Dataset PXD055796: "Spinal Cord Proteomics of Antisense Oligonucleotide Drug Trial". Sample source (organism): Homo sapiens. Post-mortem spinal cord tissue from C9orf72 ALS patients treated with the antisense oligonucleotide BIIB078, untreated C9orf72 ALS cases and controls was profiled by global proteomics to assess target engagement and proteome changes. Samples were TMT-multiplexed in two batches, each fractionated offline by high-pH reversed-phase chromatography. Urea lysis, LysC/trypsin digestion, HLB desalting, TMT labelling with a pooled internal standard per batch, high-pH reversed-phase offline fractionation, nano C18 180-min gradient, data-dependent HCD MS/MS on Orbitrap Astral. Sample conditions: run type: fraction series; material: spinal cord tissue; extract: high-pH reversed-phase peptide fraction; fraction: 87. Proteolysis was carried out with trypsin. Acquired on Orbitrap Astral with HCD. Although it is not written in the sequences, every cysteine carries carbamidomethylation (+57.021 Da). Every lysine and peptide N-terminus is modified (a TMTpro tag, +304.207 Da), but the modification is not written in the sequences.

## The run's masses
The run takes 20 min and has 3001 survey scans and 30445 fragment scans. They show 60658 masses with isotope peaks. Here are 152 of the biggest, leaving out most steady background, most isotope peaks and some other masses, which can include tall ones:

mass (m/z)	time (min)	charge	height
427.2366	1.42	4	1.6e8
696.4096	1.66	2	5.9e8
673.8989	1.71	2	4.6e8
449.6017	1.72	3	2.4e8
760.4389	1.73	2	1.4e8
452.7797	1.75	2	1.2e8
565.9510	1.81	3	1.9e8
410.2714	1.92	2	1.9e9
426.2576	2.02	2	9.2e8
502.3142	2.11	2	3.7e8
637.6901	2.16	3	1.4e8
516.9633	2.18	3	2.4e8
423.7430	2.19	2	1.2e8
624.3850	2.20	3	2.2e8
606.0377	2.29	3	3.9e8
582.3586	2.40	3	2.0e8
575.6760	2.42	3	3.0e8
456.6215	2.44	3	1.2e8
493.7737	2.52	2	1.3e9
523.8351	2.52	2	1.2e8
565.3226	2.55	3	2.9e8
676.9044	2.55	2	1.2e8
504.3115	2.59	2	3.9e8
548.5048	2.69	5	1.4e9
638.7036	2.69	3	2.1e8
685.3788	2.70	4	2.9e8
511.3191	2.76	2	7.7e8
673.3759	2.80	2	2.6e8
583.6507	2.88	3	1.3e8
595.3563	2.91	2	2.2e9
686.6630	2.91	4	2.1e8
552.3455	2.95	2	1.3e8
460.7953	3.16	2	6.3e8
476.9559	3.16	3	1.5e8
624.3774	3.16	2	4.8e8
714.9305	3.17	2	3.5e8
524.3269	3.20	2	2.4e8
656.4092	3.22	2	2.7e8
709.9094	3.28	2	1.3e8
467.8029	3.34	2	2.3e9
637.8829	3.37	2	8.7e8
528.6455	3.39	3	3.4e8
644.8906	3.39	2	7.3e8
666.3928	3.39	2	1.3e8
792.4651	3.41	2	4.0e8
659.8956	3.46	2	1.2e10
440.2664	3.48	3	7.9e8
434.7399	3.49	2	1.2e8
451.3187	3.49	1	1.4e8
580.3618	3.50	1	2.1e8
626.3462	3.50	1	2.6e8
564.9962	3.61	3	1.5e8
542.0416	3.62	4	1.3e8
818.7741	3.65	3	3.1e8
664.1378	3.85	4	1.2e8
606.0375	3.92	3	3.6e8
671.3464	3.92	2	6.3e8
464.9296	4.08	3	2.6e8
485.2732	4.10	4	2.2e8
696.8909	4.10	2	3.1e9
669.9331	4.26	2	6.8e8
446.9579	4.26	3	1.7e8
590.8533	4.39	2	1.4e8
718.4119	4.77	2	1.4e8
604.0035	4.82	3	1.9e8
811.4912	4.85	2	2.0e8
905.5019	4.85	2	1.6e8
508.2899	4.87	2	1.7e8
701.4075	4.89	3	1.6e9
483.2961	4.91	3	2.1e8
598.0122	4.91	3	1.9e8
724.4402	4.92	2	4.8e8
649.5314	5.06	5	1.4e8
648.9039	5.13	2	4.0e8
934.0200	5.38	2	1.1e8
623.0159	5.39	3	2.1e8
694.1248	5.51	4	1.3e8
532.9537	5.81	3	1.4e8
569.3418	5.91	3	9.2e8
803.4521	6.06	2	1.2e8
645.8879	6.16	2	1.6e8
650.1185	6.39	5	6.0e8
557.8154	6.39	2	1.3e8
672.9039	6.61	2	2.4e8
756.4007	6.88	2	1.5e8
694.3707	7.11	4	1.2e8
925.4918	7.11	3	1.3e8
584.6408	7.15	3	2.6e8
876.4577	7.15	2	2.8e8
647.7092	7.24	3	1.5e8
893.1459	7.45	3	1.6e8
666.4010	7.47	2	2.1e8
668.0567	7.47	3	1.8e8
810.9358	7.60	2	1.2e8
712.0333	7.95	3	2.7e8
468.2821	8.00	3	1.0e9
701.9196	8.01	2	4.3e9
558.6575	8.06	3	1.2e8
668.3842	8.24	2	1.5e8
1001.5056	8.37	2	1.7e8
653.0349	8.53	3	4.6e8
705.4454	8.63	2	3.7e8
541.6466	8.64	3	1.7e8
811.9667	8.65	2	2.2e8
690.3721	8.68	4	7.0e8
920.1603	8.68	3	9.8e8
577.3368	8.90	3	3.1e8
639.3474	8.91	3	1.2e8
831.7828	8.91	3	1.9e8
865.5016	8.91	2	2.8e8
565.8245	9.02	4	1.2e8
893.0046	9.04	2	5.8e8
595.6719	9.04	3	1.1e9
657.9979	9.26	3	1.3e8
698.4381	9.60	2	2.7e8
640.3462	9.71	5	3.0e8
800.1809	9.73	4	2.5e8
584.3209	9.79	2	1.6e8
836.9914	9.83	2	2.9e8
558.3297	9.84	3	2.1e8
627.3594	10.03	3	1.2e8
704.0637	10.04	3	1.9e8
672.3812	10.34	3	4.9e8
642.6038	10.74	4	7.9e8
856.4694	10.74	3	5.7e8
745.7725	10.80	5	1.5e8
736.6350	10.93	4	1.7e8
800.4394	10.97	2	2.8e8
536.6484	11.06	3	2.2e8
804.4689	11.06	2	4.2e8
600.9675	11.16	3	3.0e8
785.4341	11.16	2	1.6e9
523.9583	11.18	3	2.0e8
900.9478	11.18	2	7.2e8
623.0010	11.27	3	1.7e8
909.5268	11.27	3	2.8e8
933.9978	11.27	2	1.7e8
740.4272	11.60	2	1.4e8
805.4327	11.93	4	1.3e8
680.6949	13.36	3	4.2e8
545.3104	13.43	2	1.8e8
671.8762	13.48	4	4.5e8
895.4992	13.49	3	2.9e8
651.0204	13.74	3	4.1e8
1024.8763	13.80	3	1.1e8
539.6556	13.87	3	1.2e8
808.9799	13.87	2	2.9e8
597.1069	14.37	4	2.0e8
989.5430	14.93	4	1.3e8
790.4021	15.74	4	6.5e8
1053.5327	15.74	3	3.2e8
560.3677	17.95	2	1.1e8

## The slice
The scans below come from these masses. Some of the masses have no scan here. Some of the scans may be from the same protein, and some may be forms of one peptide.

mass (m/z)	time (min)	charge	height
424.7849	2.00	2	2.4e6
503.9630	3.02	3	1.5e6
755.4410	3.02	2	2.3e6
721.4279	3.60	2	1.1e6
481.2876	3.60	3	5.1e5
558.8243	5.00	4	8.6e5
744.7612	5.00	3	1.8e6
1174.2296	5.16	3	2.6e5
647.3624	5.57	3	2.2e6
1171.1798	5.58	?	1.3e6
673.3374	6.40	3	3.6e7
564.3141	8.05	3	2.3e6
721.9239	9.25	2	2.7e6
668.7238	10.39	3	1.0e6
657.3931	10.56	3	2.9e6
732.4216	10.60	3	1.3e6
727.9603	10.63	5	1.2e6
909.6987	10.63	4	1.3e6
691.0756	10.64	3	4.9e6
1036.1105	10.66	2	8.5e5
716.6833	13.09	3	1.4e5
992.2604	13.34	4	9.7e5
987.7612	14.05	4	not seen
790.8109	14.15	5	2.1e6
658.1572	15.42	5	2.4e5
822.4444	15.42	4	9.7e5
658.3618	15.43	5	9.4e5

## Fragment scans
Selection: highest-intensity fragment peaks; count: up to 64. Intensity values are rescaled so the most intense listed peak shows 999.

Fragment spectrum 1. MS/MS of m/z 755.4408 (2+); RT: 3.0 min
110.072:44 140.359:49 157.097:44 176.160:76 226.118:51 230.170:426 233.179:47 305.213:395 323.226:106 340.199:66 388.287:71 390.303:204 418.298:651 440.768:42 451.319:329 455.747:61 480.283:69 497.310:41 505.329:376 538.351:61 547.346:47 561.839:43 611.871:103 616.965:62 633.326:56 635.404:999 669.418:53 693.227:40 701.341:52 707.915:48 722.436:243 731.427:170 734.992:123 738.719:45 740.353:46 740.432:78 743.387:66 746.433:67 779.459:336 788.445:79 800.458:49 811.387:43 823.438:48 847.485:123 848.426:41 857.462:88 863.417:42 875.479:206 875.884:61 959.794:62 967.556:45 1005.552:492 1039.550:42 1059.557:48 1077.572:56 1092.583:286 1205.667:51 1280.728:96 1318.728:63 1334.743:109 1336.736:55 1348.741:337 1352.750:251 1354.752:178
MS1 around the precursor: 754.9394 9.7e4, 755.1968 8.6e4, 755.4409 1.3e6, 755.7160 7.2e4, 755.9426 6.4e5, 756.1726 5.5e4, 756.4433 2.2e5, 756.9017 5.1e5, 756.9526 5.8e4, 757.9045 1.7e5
Peptide call: LSPEGSPSK (secure, 99%)
Peaks accounted for: 305.213 cleaved tag, 390.303 a1+, 418.298 b1+, 451.319 y1+, 505.329 b2+, 538.351 y2+, 635.404 y3+, 722.436 y4+, 731.427 b4+, 746.433 precursor-H2O++, 779.459 y5+, 788.445 b5+, 847.485 a6+, 857.462 b6-H2O+, 875.479 b6+, 1005.552 y7+, 1059.557 b8+, 1092.583 y8+

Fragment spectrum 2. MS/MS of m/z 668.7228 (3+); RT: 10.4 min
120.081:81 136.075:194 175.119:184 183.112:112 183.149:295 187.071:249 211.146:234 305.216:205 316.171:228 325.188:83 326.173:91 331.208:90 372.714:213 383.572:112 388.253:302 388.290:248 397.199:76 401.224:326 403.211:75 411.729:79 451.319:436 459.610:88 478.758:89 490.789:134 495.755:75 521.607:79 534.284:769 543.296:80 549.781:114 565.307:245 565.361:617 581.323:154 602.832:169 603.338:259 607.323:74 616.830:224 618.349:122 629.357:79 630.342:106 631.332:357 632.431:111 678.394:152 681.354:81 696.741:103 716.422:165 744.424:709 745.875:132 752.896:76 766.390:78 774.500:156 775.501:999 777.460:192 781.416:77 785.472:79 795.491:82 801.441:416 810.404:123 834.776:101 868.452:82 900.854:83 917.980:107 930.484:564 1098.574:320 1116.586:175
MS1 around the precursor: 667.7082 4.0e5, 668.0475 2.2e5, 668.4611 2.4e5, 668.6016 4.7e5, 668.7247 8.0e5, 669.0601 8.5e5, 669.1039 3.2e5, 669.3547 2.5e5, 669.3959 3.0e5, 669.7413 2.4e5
Peptide call: NDPIGEVSIPLNK (secure, 99%)
Peaks accounted for: 183.149 internal PI-CO, 187.071 internal GE, 211.146 internal PI, 305.216 cleaved tag, 325.188 internal PLN, 326.173 internal DPI, 388.253 y4++, 451.319 y1+, 534.284 b2+, 565.361 y2+, 603.338 a3+, 631.332 b3+, 716.422 a4+, 744.424 b4+, 775.501 y4+, 801.441 b5+, 930.484 b6+, 1098.574 b8-H2O+, 1116.586 b8+

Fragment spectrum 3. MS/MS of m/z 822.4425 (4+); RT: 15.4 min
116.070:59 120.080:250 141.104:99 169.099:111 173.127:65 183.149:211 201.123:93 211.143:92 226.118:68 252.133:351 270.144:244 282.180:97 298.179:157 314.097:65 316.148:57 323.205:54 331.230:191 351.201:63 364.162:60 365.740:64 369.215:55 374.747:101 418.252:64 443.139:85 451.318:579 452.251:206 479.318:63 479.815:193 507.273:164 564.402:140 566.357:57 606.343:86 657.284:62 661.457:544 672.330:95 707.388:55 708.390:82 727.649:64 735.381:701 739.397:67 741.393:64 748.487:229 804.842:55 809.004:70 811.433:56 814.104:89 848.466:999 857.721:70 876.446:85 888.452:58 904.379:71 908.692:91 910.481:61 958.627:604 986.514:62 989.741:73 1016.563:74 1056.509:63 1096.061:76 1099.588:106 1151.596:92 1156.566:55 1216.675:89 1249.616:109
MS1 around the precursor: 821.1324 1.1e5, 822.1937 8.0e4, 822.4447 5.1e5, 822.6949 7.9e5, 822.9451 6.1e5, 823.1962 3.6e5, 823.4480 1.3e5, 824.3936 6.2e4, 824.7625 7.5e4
Peptide call: SDVEIPATVTAFSFEDDTVPLSPLK (probable, 90%)
Peaks accounted for: 120.080 Imm-F, 169.099 internal PA, 173.127 internal TV-CO, 183.149 internal IP-CO, 201.123 internal TV, 211.143 internal IP, 252.133 internal PAT-H2O, 270.144 internal PAT, 282.180 internal IPA, 316.148 internal DTV, 331.230 y3++, 365.740 y4-H2O++, 369.215 internal PATV, 374.747 y4++, 451.318 y1+, 479.815 y6++, 507.273 b2+, 564.402 y2+, 606.343 b3+, 661.457 y3+, 707.388 a4+, 735.381 b4+, 748.487 y4+, 848.466 b5+, 958.627 y6+, 1016.563 b7+, 1099.588 b8-H2O+, 1216.675 b9+

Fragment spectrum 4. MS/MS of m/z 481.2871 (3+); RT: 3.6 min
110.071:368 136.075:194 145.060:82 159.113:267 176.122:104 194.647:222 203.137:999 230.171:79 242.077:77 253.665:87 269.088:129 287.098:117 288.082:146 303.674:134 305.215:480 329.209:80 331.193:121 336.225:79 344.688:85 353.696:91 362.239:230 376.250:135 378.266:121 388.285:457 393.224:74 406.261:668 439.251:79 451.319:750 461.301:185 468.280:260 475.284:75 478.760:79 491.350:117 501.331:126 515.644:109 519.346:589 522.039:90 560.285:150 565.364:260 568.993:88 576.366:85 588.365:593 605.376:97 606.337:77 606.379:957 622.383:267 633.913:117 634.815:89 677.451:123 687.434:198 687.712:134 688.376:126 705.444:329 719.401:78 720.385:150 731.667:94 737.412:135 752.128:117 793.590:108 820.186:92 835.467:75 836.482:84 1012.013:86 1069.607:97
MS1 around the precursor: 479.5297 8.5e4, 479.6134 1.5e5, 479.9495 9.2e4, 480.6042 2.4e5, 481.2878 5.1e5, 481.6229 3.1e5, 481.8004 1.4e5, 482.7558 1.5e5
Peptide call: TISVDGNK (secure, 99%)
Peaks accounted for: 287.098 internal DGN, 305.215 cleaved tag, 378.266 a1+, 406.261 b1+, 451.319 y1+, 475.284 precursor-H2O+++, 491.350 a2+, 501.331 b2-H2O+, 519.346 b2+, 565.364 y2+, 588.365 b3-H2O+, 606.379 b3+, 622.383 y3+, 677.451 a4+, 687.434 b4-H2O+, 705.444 b4+, 719.401 y4-H2O+, 720.385 y4-NH3+, 737.412 y4+, 836.482 y5+

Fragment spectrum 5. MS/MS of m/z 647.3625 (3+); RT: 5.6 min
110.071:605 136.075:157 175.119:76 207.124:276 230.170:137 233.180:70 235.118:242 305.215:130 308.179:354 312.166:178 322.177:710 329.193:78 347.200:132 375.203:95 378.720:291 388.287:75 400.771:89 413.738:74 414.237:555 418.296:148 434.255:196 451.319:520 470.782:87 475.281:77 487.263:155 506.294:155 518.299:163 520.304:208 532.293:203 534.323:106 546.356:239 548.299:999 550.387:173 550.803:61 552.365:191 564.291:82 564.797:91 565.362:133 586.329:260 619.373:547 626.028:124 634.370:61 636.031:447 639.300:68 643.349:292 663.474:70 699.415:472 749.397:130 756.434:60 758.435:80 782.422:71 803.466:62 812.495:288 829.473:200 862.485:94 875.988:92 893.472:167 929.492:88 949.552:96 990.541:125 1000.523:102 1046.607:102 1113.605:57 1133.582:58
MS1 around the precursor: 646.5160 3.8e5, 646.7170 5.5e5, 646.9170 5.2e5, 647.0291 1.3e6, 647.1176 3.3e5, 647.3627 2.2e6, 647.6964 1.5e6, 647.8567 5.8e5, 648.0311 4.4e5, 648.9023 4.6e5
Peptide call: NSHIAIAFDDTK (secure, 98%)
Peaks accounted for: 110.071 Imm-H, 305.215 cleaved tag, 322.177 b3++, 378.720 b4++, 414.237 b5++, 451.319 y1+, 470.782 b6++, 506.294 b2+, 548.299 y7-H2O++, 552.365 y2+, 643.349 b3+, 756.434 b4+, 782.422 y4+, 929.492 y5+, 1000.523 y6+, 1113.605 y7+

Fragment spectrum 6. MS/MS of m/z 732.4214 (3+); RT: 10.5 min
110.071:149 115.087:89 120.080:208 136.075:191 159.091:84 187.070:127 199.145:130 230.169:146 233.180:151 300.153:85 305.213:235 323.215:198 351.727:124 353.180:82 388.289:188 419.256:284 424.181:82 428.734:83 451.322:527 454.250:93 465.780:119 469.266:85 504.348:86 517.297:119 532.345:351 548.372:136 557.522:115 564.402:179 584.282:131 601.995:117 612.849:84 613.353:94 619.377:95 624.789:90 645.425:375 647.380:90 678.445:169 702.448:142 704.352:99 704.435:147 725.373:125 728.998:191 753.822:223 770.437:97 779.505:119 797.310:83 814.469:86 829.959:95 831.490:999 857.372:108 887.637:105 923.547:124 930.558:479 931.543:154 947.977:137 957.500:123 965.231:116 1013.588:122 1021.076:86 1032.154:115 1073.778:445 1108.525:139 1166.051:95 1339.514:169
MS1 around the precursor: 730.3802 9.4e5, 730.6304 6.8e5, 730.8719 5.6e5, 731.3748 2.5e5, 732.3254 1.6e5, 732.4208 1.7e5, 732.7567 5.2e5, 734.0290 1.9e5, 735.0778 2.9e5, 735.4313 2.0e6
Peptide call: NIIGEVVDQGSTNLK (secure, 99%)
Peaks accounted for: 300.153 internal IGE, 305.213 cleaved tag, 419.256 b1+, 451.322 y1+, 504.348 a2+, 517.297 y7-H2O++, 532.345 b2+, 564.402 y2+, 645.425 b3+, 678.445 y3+, 702.448 b4+, 779.505 y4+, 814.469 b5-NH3+, 831.490 b5+, 923.547 y6+, 930.558 b6+

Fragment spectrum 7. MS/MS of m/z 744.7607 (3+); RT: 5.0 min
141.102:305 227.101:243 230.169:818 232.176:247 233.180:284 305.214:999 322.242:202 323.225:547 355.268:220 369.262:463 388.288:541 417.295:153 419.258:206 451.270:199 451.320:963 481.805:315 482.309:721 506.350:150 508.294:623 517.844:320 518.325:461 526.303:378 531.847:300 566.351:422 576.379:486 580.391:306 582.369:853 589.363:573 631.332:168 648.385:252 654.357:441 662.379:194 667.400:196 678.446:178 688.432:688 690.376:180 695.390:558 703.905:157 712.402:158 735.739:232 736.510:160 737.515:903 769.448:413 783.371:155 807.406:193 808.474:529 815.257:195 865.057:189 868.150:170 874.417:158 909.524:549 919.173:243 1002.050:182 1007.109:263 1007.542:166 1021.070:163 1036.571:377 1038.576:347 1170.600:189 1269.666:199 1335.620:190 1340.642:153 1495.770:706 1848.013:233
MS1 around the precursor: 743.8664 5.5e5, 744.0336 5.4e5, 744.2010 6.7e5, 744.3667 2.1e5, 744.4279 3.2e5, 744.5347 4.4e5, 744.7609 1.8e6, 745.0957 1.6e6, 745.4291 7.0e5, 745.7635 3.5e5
Peptide call: KPEVTCTLEDK (secure, 99%)
Peaks accounted for: 305.214 cleaved tag, 369.262 b1++, 451.320 y1+, 482.309 b3++, 531.847 b4++, 566.351 y2+, 582.369 b5++, 662.379 b6++, 695.390 y3+, 703.905 b7-H2O++, 737.515 b1+, 769.448 b8++, 808.474 y4+, 909.524 y5+, 1170.600 y7+, 1269.666 y8+, 1495.770 y10+

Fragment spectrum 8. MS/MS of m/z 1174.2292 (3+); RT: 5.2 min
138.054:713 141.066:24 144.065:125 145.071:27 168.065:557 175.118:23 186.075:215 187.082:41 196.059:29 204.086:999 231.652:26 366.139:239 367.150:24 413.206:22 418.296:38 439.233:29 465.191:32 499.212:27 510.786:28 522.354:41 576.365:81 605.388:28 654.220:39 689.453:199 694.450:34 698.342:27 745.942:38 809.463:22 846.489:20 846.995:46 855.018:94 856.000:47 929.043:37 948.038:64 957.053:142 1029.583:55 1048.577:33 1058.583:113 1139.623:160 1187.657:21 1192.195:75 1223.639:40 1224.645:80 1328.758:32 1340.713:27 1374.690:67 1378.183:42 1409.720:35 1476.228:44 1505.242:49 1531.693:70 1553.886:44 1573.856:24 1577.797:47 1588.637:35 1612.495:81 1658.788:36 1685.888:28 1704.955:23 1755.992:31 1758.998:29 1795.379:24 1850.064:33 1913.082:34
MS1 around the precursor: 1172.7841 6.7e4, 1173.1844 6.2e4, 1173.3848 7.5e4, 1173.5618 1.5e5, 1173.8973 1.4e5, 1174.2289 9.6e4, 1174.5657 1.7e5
Peptide call: LSAIPN[+1809.6661]DTAAK at M+2 (probable, 90%)
Peaks accounted for: 138.054 HexNAc fragment oxonium, 144.065 HexNAc fragment oxonium, 145.071 HexNAc fragment oxonium isotope, 168.065 HexNAc-2H2O oxonium, 186.075 HexNAc-H2O oxonium, 204.086 HexNAc oxonium, 366.139 HexHexNAc oxonium, 418.296 b1+, 499.212 internal PNDTA, 510.786 y7++, 522.354 y2+, 576.365 b3+, 689.453 b4+, 694.450 y4+, 809.463 y5+, 855.018 Y0++, 1029.583 Y1+Fuc++, 1187.657 b9+

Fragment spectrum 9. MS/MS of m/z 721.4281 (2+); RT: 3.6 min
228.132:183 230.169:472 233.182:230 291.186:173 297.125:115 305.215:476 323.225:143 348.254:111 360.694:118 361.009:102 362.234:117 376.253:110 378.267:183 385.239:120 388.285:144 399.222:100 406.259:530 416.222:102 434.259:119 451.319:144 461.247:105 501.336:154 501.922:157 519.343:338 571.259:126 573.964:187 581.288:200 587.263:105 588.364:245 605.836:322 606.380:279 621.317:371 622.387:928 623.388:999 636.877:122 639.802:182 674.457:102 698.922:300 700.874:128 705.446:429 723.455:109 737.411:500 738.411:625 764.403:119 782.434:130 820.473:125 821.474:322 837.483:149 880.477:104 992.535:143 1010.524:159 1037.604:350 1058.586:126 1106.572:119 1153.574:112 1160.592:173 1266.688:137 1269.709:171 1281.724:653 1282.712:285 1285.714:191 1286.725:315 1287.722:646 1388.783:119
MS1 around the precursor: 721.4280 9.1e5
The same neutral mass as scan 4, at another charge and at about the same time. The peaks in common include that scan's b1+, b2+, b3+, b4+, y1+, y3+ and y4+.
Peptide call: TISVDGNK (secure, 99%)
Peaks accounted for: 305.215 cleaved tag, 360.694 y4-NH3++, 378.267 a1+, 406.259 b1+, 451.319 y1+, 501.336 b2-H2O+, 519.343 b2+, 588.364 b3-H2O+, 606.380 b3+, 622.387 y3+, 705.446 b4+, 737.411 y4+, 820.473 b5+

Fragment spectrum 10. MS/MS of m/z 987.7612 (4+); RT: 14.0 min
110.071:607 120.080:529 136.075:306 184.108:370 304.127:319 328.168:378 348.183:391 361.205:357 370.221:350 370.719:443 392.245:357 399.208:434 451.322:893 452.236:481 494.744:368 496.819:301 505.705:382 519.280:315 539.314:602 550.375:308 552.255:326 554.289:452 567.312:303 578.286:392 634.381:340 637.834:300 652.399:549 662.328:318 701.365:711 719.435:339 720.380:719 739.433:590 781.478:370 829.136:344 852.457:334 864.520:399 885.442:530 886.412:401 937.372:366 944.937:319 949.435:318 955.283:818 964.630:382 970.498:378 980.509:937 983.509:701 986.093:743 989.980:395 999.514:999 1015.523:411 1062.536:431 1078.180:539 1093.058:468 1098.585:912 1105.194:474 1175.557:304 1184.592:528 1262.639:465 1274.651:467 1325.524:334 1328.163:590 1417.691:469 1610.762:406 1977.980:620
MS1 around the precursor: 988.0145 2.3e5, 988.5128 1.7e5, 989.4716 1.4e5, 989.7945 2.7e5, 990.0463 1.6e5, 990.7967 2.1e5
Peptide call: SFISMEVPVMVVN[+0.9840]GKDDMHDVEDELAK (favoured, 65%)
Peaks accounted for: 110.071 Imm-H, 120.080 Imm-F, 328.168 internal PVM, 392.245 b1+, 451.322 y1+, 539.314 b2+, 634.381 b3-H2O+, 652.399 b3+, 720.380 internal N[+0.9840]GKD, 739.433 b4+, 852.457 b5-H2O+, 885.442 y18+++, 983.509 precursor-NH3++++, 999.514 b6+, 1098.585 b7+, 1105.194 b24+++

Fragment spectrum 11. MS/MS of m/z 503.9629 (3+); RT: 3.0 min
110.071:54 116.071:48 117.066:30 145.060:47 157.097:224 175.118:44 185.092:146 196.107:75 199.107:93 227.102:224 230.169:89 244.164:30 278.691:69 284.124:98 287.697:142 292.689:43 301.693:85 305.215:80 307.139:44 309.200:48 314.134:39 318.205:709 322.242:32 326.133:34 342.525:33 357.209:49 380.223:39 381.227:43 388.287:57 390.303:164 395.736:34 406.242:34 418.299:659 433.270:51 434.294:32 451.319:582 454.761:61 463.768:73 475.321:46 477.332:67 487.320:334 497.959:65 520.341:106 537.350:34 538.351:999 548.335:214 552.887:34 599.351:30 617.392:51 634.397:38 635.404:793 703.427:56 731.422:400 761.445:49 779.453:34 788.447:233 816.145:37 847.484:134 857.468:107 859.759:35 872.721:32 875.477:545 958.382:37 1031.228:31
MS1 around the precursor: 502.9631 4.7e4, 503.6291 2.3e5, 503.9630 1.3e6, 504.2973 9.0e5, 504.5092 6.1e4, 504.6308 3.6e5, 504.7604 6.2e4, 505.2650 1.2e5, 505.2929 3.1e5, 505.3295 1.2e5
The same neutral mass as scan 1, at another charge and at about the same time. The peaks in common include that scan's b1+, b4+, b5+, b6+, y1+, y2+, y3+ and y5+.
Peptide call: LSPEGSPSK (secure, 99%)
Peaks accounted for: 117.066 internal GS-CO, 145.060 internal GS, 157.097 internal SP-CO, 185.092 internal SP, 199.107 internal PE-CO, 227.102 internal PE, 284.124 internal PEG, 305.215 cleaved tag, 309.200 y3-H2O++, 314.134 internal SPE, 318.205 y3++, 381.227 y5-H2O++, 390.303 a1+, 418.299 b1+, 434.294 y1-NH3+, 451.319 y1+, 477.332 a2+, 487.320 b2-H2O+, 497.959 precursor-H2O+++, 520.341 y2-H2O+, 538.351 y2+, 617.392 y3-H2O+, 635.404 y3+, 703.427 a4+, 731.422 b4+, 761.445 y5-H2O+, 779.453 y5+, 788.447 b5+, 847.484 a6+, 857.468 b6-H2O+, 875.477 b6+

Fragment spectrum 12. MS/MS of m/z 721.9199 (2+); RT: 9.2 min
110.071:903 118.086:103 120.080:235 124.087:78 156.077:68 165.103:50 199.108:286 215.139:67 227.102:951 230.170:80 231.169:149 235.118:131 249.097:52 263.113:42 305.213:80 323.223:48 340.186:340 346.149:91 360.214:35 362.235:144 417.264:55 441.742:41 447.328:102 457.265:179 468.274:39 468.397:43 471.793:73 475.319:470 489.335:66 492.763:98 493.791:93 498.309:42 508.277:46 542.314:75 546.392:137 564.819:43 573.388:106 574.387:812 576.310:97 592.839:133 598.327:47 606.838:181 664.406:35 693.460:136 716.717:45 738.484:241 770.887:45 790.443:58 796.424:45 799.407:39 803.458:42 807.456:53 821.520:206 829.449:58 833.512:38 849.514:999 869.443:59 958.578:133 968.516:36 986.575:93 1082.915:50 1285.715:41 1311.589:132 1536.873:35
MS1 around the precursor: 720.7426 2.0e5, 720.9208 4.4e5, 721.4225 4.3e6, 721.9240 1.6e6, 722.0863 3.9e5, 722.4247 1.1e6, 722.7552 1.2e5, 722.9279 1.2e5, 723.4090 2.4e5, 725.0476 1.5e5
Peptide call: GIVFQHPEIV (secure, 99%)
Peaks accounted for: 110.071 Imm-H, 118.086 y1+, 120.080 Imm-F, 199.108 internal PE-CO, 227.102 internal PE, 231.169 y2+, 235.118 internal HP, 305.213 cleaved tag, 340.186 internal PEI, 360.214 y3+, 362.235 b1+, 447.328 a2+, 457.265 y4+, 475.319 b2+, 493.791 b6++, 542.314 b7++, 546.392 a3+, 574.387 b3+, 576.310 y5-H2O+, 598.327 b8-NH3++, 606.838 b8++, 821.520 a5+, 849.514 b5+, 869.443 y7+, 958.578 a6+, 968.516 y8+, 986.575 b6+

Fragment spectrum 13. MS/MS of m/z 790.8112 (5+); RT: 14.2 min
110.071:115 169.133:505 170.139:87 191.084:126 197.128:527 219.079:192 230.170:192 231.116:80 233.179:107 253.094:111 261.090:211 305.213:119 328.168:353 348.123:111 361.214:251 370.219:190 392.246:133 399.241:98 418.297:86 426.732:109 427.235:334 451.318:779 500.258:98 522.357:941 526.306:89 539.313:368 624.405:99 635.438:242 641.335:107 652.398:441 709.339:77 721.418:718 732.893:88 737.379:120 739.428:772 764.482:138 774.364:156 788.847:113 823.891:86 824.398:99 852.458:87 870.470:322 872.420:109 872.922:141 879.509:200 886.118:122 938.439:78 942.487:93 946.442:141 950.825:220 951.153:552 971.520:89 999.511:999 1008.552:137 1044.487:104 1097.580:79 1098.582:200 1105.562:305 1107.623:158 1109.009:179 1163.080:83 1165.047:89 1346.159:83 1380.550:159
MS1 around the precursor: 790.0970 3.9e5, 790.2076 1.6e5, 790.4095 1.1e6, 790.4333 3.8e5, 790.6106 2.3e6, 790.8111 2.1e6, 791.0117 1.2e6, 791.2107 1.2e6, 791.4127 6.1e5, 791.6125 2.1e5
Peptide call: SFISMEVPVMVVN[+0.9840]GKDDMHDVEDELAK at M+2 (probable, 90%)
Peaks accounted for: 110.071 Imm-H, 169.133 internal VP-CO, 170.139 internal VP-CO isotope, 191.084 internal SM-CO, 197.128 internal VP, 219.079 internal SM, 231.116 internal VM, 253.094 internal HD, 261.090 internal ME, 305.213 cleaved tag, 328.168 internal PVM, 348.123 internal SME, 392.246 b1+, 427.235 internal VPVM, 451.318 y1+, 522.357 y2+, 526.306 internal PVMVV, 539.313 b2+, 624.405 a3+, 635.438 y3+, 641.335 internal PVMVVN[+0.9840], 652.398 b3+, 721.418 b4-H2O+, 737.379 y14+++, 739.428 b4+, 764.482 y4+, 852.458 b5-H2O+, 870.470 b5+, 879.509 y5+, 950.825 y20+++, 951.153 y20+++ isotope, 971.520 a6+, 999.511 b6+, 1008.552 y6+, 1098.582 b7+, 1105.562 y14++, 1107.623 y7+, 1163.080 y15++

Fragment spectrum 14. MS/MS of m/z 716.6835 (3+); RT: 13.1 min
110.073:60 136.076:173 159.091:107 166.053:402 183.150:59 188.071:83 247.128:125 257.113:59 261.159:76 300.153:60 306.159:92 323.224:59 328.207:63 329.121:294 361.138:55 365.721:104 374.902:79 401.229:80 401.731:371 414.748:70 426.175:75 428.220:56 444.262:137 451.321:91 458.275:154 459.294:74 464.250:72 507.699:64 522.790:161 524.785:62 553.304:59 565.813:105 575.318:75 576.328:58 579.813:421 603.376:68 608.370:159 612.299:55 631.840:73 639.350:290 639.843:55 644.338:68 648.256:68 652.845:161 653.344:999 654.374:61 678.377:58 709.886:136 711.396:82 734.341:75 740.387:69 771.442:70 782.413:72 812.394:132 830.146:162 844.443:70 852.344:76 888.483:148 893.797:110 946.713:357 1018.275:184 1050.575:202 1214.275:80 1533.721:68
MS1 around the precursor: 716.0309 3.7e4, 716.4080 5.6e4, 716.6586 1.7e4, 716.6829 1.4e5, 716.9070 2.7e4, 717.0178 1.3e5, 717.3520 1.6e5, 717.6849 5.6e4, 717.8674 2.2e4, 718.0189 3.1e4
Peptide call: GVFHGIENFINEASYM[+15.9949] (secure, 99%)
Peaks accounted for: 110.073 Imm-H, 136.076 Imm-Y, 166.053 y1+, 261.159 internal FI, 300.153 internal GIE, 329.121 y2+, 401.731 b5++, 458.275 b6++, 522.790 b7++, 579.813 b8++, 608.370 b3+, 644.338 b9-H2O++, 653.344 b9++, 709.886 b10++

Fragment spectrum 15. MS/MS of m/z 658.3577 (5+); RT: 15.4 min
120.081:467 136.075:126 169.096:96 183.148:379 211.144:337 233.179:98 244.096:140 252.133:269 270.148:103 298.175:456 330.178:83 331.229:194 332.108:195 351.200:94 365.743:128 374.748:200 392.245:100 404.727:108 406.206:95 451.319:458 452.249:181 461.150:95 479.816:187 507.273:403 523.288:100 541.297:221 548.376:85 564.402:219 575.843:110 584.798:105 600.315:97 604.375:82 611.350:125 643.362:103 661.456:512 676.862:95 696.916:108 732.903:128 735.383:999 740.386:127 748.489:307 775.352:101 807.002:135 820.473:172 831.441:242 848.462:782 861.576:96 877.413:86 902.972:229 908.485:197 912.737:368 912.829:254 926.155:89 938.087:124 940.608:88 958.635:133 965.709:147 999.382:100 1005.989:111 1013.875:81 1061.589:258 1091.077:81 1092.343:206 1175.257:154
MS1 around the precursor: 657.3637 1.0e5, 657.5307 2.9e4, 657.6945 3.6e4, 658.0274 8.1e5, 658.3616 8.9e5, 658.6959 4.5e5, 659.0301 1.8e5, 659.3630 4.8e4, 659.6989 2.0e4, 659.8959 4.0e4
Peptide call: SDVEIPATVTAFSFEDDTVPLSPLK at M+1 (probable, 90%)
Peaks accounted for: 120.081 Imm-F, 169.096 internal PA, 183.148 internal IP-CO, 211.144 internal IP, 298.175 internal TVP, 331.229 y3++, 332.108 internal DDT, 365.743 y4-H2O++, 374.748 y4++, 392.245 b1+, 451.319 y1+, 461.150 internal EDDT, 479.816 y6++, 507.273 b2+, 541.297 internal PATVTA, 564.402 y2+, 661.456 y3+, 735.383 b4+, 748.489 y4+, 820.473 a5+, 848.462 b5+, 861.576 y5+, 940.608 y6-H2O+, 958.635 y6+

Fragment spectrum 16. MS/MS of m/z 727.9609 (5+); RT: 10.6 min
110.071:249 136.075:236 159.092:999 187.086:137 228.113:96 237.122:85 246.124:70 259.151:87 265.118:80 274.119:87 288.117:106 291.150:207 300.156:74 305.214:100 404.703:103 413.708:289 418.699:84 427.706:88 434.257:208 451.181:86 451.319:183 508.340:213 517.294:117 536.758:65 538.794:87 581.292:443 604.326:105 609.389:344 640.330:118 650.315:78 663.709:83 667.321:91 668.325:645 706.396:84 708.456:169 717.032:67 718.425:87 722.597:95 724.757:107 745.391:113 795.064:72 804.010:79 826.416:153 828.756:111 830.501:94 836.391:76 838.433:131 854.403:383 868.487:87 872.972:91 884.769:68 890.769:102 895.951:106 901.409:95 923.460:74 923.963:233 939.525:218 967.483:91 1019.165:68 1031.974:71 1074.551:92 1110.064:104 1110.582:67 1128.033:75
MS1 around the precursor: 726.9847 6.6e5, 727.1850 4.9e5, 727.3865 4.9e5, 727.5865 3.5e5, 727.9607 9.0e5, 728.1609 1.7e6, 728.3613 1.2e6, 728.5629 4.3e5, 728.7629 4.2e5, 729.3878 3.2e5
Peptide call: EM[+15.9949]SWIADTYASTIGHYDINAHACVTGK (secure, 99%)
Peaks accounted for: 110.071 Imm-H, 136.075 Imm-Y, 159.092 Imm-W, 237.122 internal TY-CO, 246.124 internal SW-CO, 265.118 internal TY, 274.119 internal SW, 288.117 internal ADT, 300.156 internal IAD, 305.214 cleaved tag, 434.257 b1+, 451.181 internal ADTY, 451.319 y1+, 508.340 y2+, 517.294 b2-CH4SO+, 538.794 y7++, 581.292 b2+, 604.326 b3-CH4SO+, 609.389 y3+, 640.330 a3+, 650.315 b3-H2O+, 668.325 b3+, 708.456 y4+, 745.391 y11++, 836.391 b4-H2O+, 854.403 b4+, 868.487 y5+, 923.963 y14++, 939.525 y6+, 967.483 b5+, 1019.165 y25+++, 1074.551 y17++, 1110.064 y18++

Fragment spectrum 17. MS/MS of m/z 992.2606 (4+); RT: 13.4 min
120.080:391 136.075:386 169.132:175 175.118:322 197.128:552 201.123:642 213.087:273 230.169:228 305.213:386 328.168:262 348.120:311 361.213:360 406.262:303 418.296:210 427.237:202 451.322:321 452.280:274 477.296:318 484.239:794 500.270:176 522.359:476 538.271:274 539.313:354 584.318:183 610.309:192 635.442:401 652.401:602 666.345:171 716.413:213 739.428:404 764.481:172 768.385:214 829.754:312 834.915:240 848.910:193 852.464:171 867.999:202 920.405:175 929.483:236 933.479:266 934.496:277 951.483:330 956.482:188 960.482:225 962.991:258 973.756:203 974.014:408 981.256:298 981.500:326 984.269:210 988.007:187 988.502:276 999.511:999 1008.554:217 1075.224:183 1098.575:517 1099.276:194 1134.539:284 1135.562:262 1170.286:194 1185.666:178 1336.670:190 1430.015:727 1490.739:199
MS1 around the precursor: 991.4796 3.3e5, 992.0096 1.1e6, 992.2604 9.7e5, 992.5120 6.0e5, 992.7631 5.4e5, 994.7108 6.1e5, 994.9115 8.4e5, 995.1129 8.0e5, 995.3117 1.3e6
Peptide call: SFISMEVPVM[+15.9949]VVN[+0.9840]GKDDMHDVEDELAK at M+2 (probable, 90%)
Peaks accounted for: 120.080 Imm-F, 305.213 cleaved tag, 348.120 internal SME, 451.322 y1+, 522.359 y2+, 539.313 b2+, 635.442 y3+, 652.401 b3+, 739.428 b4+, 764.481 y4+, 852.464 b5-H2O+, 981.500 b6-H2O+, 999.511 b6+, 1008.554 y6+, 1098.575 b7+, 1490.739 y10+

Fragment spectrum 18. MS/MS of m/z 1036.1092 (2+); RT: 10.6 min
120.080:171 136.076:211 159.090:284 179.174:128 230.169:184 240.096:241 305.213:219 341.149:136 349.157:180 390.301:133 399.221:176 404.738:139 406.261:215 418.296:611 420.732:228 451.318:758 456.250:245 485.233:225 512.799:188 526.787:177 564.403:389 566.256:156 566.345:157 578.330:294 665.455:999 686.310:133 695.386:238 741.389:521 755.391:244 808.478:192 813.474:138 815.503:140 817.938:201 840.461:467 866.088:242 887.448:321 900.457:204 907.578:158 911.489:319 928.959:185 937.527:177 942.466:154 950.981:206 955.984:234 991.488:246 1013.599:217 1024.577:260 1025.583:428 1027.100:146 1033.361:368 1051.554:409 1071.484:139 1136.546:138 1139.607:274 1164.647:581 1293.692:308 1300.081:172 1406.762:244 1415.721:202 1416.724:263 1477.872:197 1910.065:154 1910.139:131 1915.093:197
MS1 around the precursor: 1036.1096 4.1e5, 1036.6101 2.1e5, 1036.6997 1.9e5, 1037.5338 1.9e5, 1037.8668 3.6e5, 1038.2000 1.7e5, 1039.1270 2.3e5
Peptide call: TSTTIENIEITIK (secure, 99%)
Peaks accounted for: 305.213 cleaved tag, 406.261 b1+, 451.318 y1+, 564.403 y2+, 566.345 a3+, 665.455 y3+, 695.386 b4+, 808.478 b5+, 907.578 y5+, 937.527 b6+, 1027.100 precursor-H2O++, 1051.554 b7+, 1164.647 b8+, 1293.692 b9+, 1406.762 b10+, 1477.872 y10+

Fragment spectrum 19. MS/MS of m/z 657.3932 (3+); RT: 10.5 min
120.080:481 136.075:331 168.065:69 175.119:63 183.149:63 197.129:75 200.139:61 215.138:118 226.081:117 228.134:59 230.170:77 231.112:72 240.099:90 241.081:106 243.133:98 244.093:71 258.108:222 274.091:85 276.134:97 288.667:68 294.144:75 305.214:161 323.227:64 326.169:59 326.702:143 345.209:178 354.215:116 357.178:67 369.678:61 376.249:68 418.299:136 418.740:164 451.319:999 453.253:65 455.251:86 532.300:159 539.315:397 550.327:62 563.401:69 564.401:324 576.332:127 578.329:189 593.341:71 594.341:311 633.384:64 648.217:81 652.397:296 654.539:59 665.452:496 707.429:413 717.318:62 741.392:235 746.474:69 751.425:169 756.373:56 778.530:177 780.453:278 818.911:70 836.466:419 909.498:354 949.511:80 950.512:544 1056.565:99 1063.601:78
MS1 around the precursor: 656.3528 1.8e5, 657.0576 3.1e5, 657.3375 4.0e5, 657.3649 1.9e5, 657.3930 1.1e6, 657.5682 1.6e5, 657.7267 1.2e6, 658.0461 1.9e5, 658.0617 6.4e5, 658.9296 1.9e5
Relative to scan 18, this peptide measures about 101.05 Da lighter. The peaks in common include scan 18's y1+, y2+ and y3+. Shifted by that mass: that scan's b4+ to 594.341 (b3+ here), b5+ to 707.429 (b4+ here), b6+ to 836.466 (b5+ here), b7+ to 950.512 (b6+ here), b8+ to 1063.601 (b7+ here).
Peptide call: STTIENIEITIK (secure, 99%)
Peaks accounted for: 305.214 cleaved tag, 357.178 internal IEN, 451.319 y1+, 564.401 y2+, 576.332 b3-H2O+, 594.341 b3+, 665.452 y3+, 707.429 b4+, 778.530 y4+, 836.466 b5+, 950.512 b6+, 1063.601 b7+

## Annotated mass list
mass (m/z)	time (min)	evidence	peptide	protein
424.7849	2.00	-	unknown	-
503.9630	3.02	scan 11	LSPEGSPSK	ADD3
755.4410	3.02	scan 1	LSPEGSPSK	ADD3
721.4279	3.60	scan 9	TISVDGNK	RAB18
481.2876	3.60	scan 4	TISVDGNK	RAB18
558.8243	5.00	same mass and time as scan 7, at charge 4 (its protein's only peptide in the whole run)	KPEVTCTLEDK	TCEAL4 (rests on one peptide)
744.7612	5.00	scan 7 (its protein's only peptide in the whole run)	KPEVTCTLEDK	TCEAL4 (rests on one peptide)
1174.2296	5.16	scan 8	LSAIPN[+1809.6661]DTAAK at M+2	LAMA2
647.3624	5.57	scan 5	NSHIAIAFDDTK	LAMA2
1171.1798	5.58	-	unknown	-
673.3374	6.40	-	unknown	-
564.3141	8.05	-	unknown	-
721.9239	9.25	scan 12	GIVFQHPEIV	LAMA2
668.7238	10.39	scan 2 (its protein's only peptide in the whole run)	NDPIGEVSIPLNK	SYT7 (rests on one peptide)
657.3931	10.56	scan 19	STTIENIEITIK	ADD3
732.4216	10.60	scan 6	NIIGEVVDQGSTNLK	ADD3
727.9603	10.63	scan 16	EM[+15.9949]SWIADTYASTIGHYDINAHACVTGK	GLUD1 (or a close relative)
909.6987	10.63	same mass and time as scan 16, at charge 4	EM[+15.9949]SWIADTYASTIGHYDINAHACVTGK	GLUD1 (or a close relative)
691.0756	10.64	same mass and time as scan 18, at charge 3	TSTTIENIEITIK	ADD3
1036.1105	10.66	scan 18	TSTTIENIEITIK	ADD3
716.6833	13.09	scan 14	GVFHGIENFINEASYM[+15.9949]	GLUD1 (or a close relative)
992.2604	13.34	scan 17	SFISMEVPVM[+15.9949]VVN[+0.9840]GKDDMHDVEDELAK at M+2	ADD3
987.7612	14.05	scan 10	SFISMEVPVMVVN[+0.9840]GKDDMHDVEDELAK (uncertain)	ADD3, if the peptide is right
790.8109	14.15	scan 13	SFISMEVPVMVVN[+0.9840]GKDDMHDVEDELAK at M+2	ADD3
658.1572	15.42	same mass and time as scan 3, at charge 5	SDVEIPATVTAFSFEDDTVPLSPLK	ADD3
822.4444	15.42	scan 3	SDVEIPATVTAFSFEDDTVPLSPLK	ADD3
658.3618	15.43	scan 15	SDVEIPATVTAFSFEDDTVPLSPLK at M+1	ADD3

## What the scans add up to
- Scans 1, 3, 6, 11, 13, 15, 17, 18 and 19: 6 peptides of Gamma-adducin (ADD3, Q9UEY8). These scans cover residues 193-207, 402-426, 618-644, 651-663 and 672-680 of its 706 residues. Scan 10 may belong here too.
- Scans 5, 8 and 12: 3 peptides of Laminin subunit alpha-2 (LAMA2, P24043). These scans cover residues 1209-1218, 2023-2033 and 2771-2782 of its 3122 residues.
- Scans 14 and 16: 2 peptides of Glutamate dehydrogenase 1, mitochondrial (GLUD1, P00367). These scans cover residues 232-258 and 275-290 of its 558 residues. Each could also come from a close relative.